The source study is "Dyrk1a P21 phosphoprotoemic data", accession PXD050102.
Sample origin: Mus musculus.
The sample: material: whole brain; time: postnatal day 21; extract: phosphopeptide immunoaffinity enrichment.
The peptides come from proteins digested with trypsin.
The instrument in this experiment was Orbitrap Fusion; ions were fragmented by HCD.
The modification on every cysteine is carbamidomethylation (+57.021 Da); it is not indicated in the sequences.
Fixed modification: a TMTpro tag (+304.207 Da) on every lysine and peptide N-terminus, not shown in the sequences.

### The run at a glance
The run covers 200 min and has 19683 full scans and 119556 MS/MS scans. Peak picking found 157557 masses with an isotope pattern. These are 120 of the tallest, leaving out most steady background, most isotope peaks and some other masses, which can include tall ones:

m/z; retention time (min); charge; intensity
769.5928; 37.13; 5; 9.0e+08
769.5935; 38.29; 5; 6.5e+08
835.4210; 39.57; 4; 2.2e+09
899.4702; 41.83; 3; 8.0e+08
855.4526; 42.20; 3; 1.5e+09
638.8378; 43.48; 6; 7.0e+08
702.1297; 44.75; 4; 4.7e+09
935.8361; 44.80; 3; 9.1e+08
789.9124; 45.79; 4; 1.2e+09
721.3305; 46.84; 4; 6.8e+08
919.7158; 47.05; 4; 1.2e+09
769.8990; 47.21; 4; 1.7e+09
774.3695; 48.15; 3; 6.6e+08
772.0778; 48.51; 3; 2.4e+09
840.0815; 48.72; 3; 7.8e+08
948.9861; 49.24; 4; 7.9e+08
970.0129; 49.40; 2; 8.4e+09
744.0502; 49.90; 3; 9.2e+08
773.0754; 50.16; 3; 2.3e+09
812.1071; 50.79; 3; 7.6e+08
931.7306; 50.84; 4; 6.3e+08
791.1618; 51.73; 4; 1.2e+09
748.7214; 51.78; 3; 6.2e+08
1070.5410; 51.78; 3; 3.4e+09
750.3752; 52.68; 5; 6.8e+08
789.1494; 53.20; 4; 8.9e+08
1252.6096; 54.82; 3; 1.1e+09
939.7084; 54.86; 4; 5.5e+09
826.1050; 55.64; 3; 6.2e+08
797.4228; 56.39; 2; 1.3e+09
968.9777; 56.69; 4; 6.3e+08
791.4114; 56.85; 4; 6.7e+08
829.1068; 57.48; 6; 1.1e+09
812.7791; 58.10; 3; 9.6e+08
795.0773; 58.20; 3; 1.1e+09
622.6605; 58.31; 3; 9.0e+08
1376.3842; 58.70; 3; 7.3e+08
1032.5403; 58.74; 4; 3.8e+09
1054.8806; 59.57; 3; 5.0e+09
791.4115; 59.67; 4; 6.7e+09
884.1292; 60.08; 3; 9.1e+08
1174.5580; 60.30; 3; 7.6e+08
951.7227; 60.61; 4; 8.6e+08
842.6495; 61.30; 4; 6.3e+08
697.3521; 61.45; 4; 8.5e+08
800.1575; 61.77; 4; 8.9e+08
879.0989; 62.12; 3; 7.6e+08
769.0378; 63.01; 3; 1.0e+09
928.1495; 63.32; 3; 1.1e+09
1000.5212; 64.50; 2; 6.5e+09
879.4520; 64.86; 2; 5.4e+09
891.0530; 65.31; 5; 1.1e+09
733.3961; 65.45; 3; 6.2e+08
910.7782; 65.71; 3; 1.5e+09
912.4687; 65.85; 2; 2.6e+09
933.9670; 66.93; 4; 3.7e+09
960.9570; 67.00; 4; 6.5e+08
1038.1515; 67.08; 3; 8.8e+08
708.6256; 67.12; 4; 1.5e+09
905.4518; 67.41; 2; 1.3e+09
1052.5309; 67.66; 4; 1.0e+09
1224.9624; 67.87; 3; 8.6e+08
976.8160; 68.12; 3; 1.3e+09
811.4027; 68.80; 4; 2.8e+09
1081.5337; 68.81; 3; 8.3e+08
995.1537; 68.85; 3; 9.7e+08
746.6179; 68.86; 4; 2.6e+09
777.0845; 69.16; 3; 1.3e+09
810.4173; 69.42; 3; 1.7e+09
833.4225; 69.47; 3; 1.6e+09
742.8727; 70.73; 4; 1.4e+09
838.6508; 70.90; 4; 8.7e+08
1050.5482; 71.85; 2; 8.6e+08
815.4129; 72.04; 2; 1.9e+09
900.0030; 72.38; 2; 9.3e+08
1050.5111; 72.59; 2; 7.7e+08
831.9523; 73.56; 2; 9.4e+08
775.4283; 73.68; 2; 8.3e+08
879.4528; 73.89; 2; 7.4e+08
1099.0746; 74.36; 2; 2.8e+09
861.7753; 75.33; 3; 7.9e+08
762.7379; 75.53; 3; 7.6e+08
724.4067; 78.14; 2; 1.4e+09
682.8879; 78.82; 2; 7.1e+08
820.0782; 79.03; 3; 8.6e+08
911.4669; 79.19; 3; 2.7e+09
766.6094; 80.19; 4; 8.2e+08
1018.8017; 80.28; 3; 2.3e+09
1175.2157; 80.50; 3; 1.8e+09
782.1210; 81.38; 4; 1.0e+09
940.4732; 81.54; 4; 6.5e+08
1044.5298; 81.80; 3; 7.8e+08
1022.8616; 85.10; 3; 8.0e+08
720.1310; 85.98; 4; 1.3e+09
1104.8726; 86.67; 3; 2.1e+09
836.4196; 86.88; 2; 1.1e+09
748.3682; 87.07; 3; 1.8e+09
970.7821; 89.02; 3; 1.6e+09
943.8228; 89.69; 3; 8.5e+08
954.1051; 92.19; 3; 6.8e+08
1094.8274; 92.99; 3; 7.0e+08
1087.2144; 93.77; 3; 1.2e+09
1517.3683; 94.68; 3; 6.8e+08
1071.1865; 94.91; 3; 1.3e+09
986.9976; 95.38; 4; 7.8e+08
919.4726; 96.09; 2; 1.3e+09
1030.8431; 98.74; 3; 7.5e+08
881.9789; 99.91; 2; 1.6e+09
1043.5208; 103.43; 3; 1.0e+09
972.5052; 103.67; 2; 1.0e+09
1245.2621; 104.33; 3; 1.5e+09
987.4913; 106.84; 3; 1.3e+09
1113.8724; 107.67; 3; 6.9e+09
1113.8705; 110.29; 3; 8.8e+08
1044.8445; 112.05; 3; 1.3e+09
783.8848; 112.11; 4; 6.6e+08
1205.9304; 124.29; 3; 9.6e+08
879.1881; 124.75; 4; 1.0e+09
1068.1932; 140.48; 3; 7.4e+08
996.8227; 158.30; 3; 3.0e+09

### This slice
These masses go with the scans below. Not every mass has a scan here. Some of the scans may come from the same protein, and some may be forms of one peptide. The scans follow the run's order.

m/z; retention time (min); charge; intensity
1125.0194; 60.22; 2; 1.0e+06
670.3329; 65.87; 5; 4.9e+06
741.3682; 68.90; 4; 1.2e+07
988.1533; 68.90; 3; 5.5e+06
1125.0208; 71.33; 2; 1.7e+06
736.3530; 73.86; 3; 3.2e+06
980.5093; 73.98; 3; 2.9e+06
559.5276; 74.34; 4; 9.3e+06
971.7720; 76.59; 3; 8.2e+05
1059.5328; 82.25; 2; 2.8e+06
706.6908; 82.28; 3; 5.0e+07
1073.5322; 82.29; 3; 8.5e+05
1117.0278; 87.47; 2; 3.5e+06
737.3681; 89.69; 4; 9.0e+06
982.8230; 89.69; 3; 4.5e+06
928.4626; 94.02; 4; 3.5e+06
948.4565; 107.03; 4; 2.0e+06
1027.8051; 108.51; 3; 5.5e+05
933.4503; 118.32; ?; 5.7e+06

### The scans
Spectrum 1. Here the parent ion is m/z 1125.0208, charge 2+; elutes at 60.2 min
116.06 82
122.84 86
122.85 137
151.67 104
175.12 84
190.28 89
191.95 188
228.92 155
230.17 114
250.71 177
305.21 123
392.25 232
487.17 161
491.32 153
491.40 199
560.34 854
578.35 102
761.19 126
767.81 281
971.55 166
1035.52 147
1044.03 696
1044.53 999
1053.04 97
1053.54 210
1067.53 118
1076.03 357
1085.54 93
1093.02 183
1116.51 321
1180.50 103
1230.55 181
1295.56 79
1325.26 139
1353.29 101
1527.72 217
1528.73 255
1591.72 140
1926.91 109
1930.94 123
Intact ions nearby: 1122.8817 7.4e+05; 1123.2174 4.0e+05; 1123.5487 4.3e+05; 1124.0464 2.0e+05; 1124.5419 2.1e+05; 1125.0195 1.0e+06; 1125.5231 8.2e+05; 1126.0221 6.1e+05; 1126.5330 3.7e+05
Ion assignments: 175.12 y1+; 1180.50 y10+; 1591.72 y14+; 392.25 b1+; 491.32 b2+; 1230.55 y11-CH4SO+; 1527.72 y14-CH4SO+; 560.34 b3-H3PO4+; 971.55 b7-H3PO4+; 1076.03 precursor-H3PO4++; 1093.02 precursor-CH4SO++; 1116.51 precursor-NH3++; 305.21 whole tag; 1528.73 y14-CH4SO+ iso1
ID: SVS(ph)PTVNPMSTAM(ox)QNER
P(correct): 55%
Could also be: SVS(ph)PTVNPM(ox)STAMQNER [35%]

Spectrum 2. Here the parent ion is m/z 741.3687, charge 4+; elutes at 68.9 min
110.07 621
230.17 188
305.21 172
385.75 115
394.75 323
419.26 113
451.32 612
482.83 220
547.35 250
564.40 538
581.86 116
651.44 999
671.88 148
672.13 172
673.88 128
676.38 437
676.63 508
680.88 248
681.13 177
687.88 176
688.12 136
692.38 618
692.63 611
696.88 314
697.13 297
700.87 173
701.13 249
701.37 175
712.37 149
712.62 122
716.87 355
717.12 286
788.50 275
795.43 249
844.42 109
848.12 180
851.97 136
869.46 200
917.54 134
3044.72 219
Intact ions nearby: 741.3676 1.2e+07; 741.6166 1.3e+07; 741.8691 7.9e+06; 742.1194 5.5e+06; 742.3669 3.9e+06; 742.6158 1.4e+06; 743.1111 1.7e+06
Ion assignments: 451.32 y1+; 564.40 y2+; 651.44 y3+; 788.50 y4+; 394.75 y4++; 917.54 y5+; 419.26 b1+; 482.83 b3++; 547.35 b4++; 385.75 y4-H2O++; 581.86 b5-H3PO4++; 844.42 b9-H3PO4++; 716.87 precursor-H3PO4++++; 110.07 Imm-H; 305.21 whole tag; 717.12 precursor-H3PO4++++ iso1
ID: NLKES(ph)S(ph)DENLM(ox)EHSLK
P(correct): 99%
Could also be: none

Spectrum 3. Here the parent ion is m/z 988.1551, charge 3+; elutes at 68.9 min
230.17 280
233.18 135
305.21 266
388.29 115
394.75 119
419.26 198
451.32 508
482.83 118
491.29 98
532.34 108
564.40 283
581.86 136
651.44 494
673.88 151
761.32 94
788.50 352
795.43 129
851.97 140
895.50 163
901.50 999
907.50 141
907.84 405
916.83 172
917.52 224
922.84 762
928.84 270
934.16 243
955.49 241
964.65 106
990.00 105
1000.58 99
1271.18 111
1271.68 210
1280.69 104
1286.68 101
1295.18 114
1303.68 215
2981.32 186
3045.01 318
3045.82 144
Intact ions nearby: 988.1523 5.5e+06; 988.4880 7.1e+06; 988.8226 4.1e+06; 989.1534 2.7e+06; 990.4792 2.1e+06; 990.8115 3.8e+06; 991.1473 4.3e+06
Same neutral mass as scan 2, in a different charge state and at about the same time. Recurring here: that scan's b1+, b3++, y1+, y2+, y3+, y4+ and y4++.
Ion assignments: 451.32 y1+; 564.40 y2+; 651.44 y3+; 788.50 y4+; 394.75 y4++; 419.26 b1+; 532.34 b2+; 964.65 b3+; 482.83 b3++; 1000.58 y6-CH4SO+; 581.86 b5-H3PO4++; 955.49 precursor-H3PO4+++; 305.21 whole tag
ID: NLKES(ph)S(ph)DENLM(ox)EHSLK
P(correct): 99%
Could also be: none

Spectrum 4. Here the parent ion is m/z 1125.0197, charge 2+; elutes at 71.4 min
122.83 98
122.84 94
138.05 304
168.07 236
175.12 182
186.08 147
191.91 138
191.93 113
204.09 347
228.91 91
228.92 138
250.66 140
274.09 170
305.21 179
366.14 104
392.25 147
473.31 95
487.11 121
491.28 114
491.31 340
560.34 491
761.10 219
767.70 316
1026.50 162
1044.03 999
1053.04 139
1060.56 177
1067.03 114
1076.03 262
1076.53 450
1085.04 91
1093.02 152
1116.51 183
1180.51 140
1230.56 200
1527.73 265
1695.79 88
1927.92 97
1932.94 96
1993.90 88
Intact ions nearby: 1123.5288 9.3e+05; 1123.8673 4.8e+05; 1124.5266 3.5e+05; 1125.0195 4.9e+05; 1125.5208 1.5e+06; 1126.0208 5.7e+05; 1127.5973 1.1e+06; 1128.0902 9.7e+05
Ion assignments: 175.12 y1+; 1180.51 y10+; 392.25 b1+; 491.31 b2+; 1230.56 y11-CH4SO+; 1527.73 y14-CH4SO+; 473.31 b2-H2O+; 560.34 b3-H3PO4+; 1076.03 precursor-H3PO4++; 1093.02 precursor-CH4SO++; 1116.51 precursor-NH3++; 305.21 whole tag; 1076.53 precursor-H3PO4++ iso1
ID: SVS(ph)PTVNPMSTAM(ox)QNER
P(correct): 55%
Could also be: SVS(ph)PTVNPM(ox)STAMQNER [30%]

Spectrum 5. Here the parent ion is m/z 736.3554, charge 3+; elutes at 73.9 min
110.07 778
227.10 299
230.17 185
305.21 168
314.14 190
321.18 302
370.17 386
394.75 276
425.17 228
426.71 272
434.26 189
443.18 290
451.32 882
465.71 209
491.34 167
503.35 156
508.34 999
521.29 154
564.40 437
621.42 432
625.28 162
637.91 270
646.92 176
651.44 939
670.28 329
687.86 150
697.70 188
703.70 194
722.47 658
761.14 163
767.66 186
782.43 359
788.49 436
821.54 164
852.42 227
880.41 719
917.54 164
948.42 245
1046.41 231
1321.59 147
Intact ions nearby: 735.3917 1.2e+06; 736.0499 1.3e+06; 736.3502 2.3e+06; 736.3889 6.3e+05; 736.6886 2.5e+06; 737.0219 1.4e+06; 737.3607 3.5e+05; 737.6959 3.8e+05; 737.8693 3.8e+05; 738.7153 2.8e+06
Compared with scan 3, the neutral mass is about 755.40 Da lighter. Recurring here: scan 3's y1+, y2+, y3+, y4+ and y4++.
Ion assignments: 451.32 y1+; 564.40 y2+; 651.44 y3+; 788.49 y4+; 394.75 y4++; 917.54 y5+; 434.26 b1+; 521.29 b2+; 1046.41 b6+; 670.28 b3-H2O+; 948.42 b6-H3PO4+; 1321.59 b9-H3PO4+; 703.70 precursor-H3PO4+++; 110.07 Imm-H; 305.21 whole tag
ID: ESS(ph)DENLMEHSLK
P(correct): 95%
Could also be: none

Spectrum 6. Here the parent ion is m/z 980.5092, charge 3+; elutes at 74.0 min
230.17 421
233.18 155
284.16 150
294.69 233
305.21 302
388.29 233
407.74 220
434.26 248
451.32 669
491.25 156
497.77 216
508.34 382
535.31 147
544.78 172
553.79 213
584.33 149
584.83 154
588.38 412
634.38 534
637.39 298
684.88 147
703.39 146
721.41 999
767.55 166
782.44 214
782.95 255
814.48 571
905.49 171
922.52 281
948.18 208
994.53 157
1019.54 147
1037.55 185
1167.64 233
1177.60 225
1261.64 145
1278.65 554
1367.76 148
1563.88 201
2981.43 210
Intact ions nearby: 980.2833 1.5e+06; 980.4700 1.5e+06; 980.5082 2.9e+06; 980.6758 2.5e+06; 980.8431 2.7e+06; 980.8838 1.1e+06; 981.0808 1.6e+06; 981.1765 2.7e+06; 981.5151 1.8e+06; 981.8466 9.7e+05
Ion assignments: 451.32 y1+; 508.34 y2+; 434.26 b1+; 305.21 whole tag
ID: EVHECFLWVPFSHFSSHGK via the M+1 peak
P(correct): 25%
Could also be: AVFPDDMPTLSALPWEEREK [15%]

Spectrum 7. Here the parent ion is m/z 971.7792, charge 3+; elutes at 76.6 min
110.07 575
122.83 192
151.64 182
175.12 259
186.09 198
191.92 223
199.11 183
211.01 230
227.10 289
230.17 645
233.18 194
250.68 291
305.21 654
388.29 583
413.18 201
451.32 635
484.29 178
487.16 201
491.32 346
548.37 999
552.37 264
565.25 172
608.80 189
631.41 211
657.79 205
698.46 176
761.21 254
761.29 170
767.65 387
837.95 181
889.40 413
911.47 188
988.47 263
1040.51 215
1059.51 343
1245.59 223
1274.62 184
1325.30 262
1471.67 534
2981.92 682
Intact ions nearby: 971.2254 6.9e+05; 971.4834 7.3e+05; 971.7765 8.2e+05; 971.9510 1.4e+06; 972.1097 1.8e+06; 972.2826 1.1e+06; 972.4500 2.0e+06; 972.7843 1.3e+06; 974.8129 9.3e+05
Ion assignments: 175.12 y1+; 889.40 y8+; 988.47 y9+; 1059.51 y10+; 1245.59 y11+; 1471.67 y13+; 413.18 PEW internal; 110.07 Imm-H; 305.21 whole tag
ID: S(ph)NSDNNLNAGAPEWAVCSAATSHR
P(correct): 60%
Could also be: SNS(ph)DNNLNAGAPEWAVCSAATSHR [30%]

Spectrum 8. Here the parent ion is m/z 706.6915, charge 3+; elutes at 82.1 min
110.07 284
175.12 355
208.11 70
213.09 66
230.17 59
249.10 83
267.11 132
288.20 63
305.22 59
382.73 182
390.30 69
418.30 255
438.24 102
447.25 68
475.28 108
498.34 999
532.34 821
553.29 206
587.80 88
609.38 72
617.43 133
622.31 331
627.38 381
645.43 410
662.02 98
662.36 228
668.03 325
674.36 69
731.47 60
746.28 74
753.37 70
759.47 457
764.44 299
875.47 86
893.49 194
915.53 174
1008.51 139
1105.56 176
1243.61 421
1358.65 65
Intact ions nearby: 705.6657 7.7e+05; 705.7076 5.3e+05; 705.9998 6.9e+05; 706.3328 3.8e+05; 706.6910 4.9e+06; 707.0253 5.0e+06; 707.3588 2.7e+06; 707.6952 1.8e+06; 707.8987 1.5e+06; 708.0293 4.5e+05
Ion assignments: 175.12 y1+; 288.20 y2+; 498.34 y4+; 627.38 y5+; 764.44 y6+; 382.73 y6++; 893.49 y7+; 447.25 y7++; 1008.51 y8+; 1105.56 y9+; 553.29 y9++; 418.30 b1+; 532.34 b2+; 645.43 b3+; 759.47 b4+; 609.38 y5-H2O+; 875.47 y7-H2O+; 438.24 y7-H2O++; 587.80 y10-H3PO4++; 915.53 b6-H3PO4+; 390.30 a1+; 617.43 a3+; 731.47 a4+; 213.09 PD internal; 249.10 EH-H2O internal; 267.11 EH internal; 110.07 Imm-H; 305.22 whole tag
ID: LNINSS(ph)PDEHEPLLR
P(correct): 95%
Could also be: none

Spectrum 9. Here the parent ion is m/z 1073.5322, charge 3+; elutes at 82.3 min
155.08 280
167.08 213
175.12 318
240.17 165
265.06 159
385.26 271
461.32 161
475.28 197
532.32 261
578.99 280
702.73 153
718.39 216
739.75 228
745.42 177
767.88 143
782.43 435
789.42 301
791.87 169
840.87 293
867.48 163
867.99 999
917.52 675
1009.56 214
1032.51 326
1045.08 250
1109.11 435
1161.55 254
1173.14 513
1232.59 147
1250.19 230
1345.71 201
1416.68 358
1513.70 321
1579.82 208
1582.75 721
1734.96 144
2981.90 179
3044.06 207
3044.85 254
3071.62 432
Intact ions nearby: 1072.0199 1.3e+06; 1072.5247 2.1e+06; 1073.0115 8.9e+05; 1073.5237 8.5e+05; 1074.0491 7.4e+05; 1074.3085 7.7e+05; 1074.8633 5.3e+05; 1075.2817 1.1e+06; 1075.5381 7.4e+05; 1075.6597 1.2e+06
Ion assignments: 175.12 y1+; 1345.71 y13+; 1579.82 y15+; 475.28 b2-H3PO4+; 1513.70 b28-H2O++
ID: TS(ph)PDSAPAPTAASTPHGSAESTANLLLNR
P(correct): 50%
Could also be: TSPDS(ph)APAPTAASTPHGSAESTANLLLNR [10%]

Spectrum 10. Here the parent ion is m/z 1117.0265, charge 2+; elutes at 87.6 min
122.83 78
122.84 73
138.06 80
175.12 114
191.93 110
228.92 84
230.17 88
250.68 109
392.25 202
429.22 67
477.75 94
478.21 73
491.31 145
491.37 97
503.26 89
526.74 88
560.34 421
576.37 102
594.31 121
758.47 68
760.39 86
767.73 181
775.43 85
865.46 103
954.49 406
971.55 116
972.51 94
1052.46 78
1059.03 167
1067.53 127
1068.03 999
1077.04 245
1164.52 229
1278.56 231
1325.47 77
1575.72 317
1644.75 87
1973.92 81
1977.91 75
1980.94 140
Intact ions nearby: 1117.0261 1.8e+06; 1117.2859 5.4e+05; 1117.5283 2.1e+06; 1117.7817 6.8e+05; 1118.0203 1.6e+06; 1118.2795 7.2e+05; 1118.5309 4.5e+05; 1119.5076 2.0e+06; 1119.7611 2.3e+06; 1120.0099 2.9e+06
Ion assignments: 175.12 y1+; 1164.52 y10+; 1278.56 y11+; 1575.72 y14+; 392.25 b1+; 491.31 b2+; 1644.75 y15-H3PO4+; 560.34 b3-H3PO4+; 971.55 b7-H3PO4+; 1068.03 precursor-H3PO4++
ID: SVS(ph)PTVNPMSTAMQNER
P(correct): 90%
Could also be: none

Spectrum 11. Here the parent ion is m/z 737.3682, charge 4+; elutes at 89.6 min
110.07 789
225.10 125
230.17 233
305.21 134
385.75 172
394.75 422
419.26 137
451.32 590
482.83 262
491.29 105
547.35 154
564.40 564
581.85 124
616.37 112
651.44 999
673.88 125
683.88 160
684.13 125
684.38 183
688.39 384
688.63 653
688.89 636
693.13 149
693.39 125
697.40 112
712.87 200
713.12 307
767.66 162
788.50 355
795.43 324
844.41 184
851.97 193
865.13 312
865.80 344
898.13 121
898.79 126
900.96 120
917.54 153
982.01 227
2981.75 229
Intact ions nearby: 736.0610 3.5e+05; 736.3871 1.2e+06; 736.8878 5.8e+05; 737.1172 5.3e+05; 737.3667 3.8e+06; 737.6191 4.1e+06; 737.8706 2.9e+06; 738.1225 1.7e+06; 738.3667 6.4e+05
Relative to scan 3, this peptide measures about 16.00 Da lighter. Recurring here: that scan's b1+, b3++, y1+, y2+, y3+, y4+ and y4++.
Ion assignments: 451.32 y1+; 564.40 y2+; 651.44 y3+; 788.50 y4+; 394.75 y4++; 917.54 y5+; 419.26 b1+; 482.83 b3++; 547.35 b4++; 385.75 y4-H2O++; 581.85 b5-H3PO4++; 844.41 b9-H3PO4++; 900.96 b10-H3PO4++; 712.87 precursor-H3PO4++++; 225.10 HS internal; 110.07 Imm-H; 305.21 whole tag; 713.12 precursor-H3PO4++++ iso1
ID: NLKES(ph)S(ph)DENLMEHSLK
P(correct): 99%
Could also be: none

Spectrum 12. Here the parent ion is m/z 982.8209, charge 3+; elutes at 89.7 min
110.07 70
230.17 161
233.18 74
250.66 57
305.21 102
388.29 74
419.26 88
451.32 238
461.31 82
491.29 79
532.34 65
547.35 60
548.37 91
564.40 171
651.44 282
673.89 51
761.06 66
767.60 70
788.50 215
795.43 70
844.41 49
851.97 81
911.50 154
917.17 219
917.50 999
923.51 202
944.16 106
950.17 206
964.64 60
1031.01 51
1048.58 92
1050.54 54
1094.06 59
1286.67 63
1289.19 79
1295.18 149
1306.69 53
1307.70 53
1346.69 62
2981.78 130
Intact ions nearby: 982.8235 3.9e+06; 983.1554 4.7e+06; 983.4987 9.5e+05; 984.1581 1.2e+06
The same neutral mass as scan 11, in a different charge state and at about the same time. Shared peaks include scan 11's b1+, b4++, y1+, y2+, y3+ and y4+.
Ion assignments: 451.32 y1+; 564.40 y2+; 651.44 y3+; 788.50 y4+; 1048.58 y6+; 419.26 b1+; 532.34 b2+; 964.64 b3+; 547.35 b4++; 844.41 b9-H3PO4++; 950.17 precursor-H3PO4+++; 110.07 Imm-H; 305.21 whole tag
ID: NLKES(ph)S(ph)DENLMEHSLK
P(correct): 99%
Could also be: none

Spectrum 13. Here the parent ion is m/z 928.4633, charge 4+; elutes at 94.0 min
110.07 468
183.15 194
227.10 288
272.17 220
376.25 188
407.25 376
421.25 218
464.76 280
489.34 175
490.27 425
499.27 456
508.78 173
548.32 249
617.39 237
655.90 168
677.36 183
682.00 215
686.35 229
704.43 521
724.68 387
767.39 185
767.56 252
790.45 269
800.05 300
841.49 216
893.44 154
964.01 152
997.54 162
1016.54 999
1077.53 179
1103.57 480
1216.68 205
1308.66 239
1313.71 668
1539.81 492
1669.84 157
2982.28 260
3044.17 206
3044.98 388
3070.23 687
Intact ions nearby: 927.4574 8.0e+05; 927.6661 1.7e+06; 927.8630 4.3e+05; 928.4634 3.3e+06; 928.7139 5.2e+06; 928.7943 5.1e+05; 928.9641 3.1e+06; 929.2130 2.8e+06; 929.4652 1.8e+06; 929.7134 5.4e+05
Ion assignments: 272.17 y2+; 548.32 y4+; 677.36 y5+; 790.45 y6+; 1016.54 y8+; 508.78 y8++; 1103.57 y9+; 1313.71 y11+; 1539.81 y13+; 1308.66 y19++; 376.25 b1+; 489.34 b2+; 617.39 b3+; 704.43 b4+; 841.49 b5+; 421.25 b5++; 464.76 b6++; 724.68 b13+++; 800.05 b15+++; 997.54 b7-H3PO4+; 499.27 b7-H3PO4++; 227.10 PE internal; 1077.53 PECKEE internal; 110.07 Imm-H
ID: ALQSHSS(ph)PECKEEPEPLSPELEYIPR
P(correct): 95%
Could also be: none

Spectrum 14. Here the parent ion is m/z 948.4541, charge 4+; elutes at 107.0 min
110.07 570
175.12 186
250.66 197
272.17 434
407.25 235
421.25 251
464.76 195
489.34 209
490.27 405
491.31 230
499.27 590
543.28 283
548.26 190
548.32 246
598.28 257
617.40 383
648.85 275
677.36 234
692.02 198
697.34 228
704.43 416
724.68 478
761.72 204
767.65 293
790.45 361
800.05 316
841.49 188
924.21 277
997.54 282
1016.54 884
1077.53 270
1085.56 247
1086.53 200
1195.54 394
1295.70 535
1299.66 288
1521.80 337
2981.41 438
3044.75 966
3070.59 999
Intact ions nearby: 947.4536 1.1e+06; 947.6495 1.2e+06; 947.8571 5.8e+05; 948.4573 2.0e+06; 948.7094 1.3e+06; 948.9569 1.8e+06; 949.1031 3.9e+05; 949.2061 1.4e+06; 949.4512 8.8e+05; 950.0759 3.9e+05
Against scan 13, the neutral mass is about 79.96 Da heavier. The peaks in common include that scan's b6++, b13+++, b15+++, y2+, y4+, y5+, y6+ and y8+.
Ion assignments: 175.12 y1+; 272.17 y2+; 548.32 y4+; 677.36 y5+; 790.45 y6+; 1016.54 y8+; 697.34 y11++; 489.34 b2+; 617.40 b3+; 704.43 b4+; 841.49 b5+; 421.25 b5++; 464.76 b6++; 548.26 b7++; 724.68 b13+++; 800.05 b15+++; 1085.56 y9-H3PO4+; 543.28 y9-H3PO4++; 1295.70 y11-H3PO4+; 1521.80 y13-H3PO4+; 1299.66 y19-H3PO4++; 997.54 b7-H3PO4+; 499.27 b7-H3PO4++; 1077.53 PECKEE internal; 110.07 Imm-H
ID: ALQSHSS(ph)PECKEEPEPLS(ph)PELEYIPR
P(correct): 95%
Could also be: none

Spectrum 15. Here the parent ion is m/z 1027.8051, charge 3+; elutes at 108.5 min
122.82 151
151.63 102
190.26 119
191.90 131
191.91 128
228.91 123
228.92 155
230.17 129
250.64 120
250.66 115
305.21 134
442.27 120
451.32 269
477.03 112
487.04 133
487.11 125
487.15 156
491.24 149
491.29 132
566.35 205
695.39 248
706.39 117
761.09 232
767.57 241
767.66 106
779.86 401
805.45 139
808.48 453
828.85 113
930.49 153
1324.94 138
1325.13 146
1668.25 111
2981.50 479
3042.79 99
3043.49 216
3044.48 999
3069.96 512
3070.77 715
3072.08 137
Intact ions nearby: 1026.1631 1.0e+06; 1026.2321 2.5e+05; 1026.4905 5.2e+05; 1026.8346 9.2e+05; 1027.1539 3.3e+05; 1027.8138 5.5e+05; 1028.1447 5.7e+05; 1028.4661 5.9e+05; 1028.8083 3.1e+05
Ion assignments: 451.32 y1+; 566.35 y2+; 695.39 y3+; 808.48 y4+; 442.27 b1+; 706.39 b3+; 805.45 b4+; 828.85 b11++; 779.86 b11-H3PO4++; 305.21 whole tag
ID: HYTVGS(ph)YDSFDAASDCIIEDK
P(correct): 45%
Could also be: HYTVGSYDS(ph)FDAASDCIIEDK [40%]

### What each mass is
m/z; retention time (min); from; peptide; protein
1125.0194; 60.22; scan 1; SVS(ph)PTVNPMSTAM(ox)QNER (site uncertain); Bmpr2
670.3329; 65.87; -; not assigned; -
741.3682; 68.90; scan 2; NLKES(ph)S(ph)DENLM(ox)EHSLK; Bmpr2
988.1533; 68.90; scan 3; NLKES(ph)S(ph)DENLM(ox)EHSLK; Bmpr2
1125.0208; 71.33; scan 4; SVS(ph)PTVNPMSTAM(ox)QNER (site uncertain); Bmpr2
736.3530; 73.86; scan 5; ESS(ph)DENLMEHSLK; Bmpr2
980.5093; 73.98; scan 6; EVHECFLWVPFSHFSSHGK via the M+1 peak (only a guess); -
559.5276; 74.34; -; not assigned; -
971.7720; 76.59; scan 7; S(ph)NSDNNLNAGAPEWAVCSAATSHR (site uncertain); Shank2
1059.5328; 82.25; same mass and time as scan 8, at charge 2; LNINSS(ph)PDEHEPLLR; Bmpr2
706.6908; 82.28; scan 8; LNINSS(ph)PDEHEPLLR; Bmpr2
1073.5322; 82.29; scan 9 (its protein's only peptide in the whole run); TS(ph)PDSAPAPTAASTPHGSAESTANLLLNR (only a guess); Akna, if the peptide is right (rests on one peptide)
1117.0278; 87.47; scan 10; SVS(ph)PTVNPMSTAMQNER; Bmpr2
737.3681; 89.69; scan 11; NLKES(ph)S(ph)DENLMEHSLK; Bmpr2
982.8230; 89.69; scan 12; NLKES(ph)S(ph)DENLMEHSLK; Bmpr2
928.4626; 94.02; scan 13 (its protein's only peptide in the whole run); ALQSHSS(ph)PECKEEPEPLSPELEYIPR; Pnkd (rests on one peptide)
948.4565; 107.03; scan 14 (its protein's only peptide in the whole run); ALQSHSS(ph)PECKEEPEPLS(ph)PELEYIPR; Pnkd (rests on one peptide)
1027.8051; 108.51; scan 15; HYTVGS(ph)YDSFDAASDCIIEDK (site uncertain); Shank2
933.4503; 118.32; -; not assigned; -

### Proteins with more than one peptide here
- Scans 1, 2, 3, 4, 5, 8, 10, 11 and 12: 4 peptides of Bone morphogenetic protein receptor type-2 (Bmpr2, O35607). These scans cover residues 513-529, 676-691 and 858-872 of its 1038 residues.
- Scans 7 and 15: 2 peptides of SH3 and multiple ankyrin repeat domains protein 2 (Shank2, Q80Z38). These scans cover residues 41-64 and 226-246 of its 1476 residues.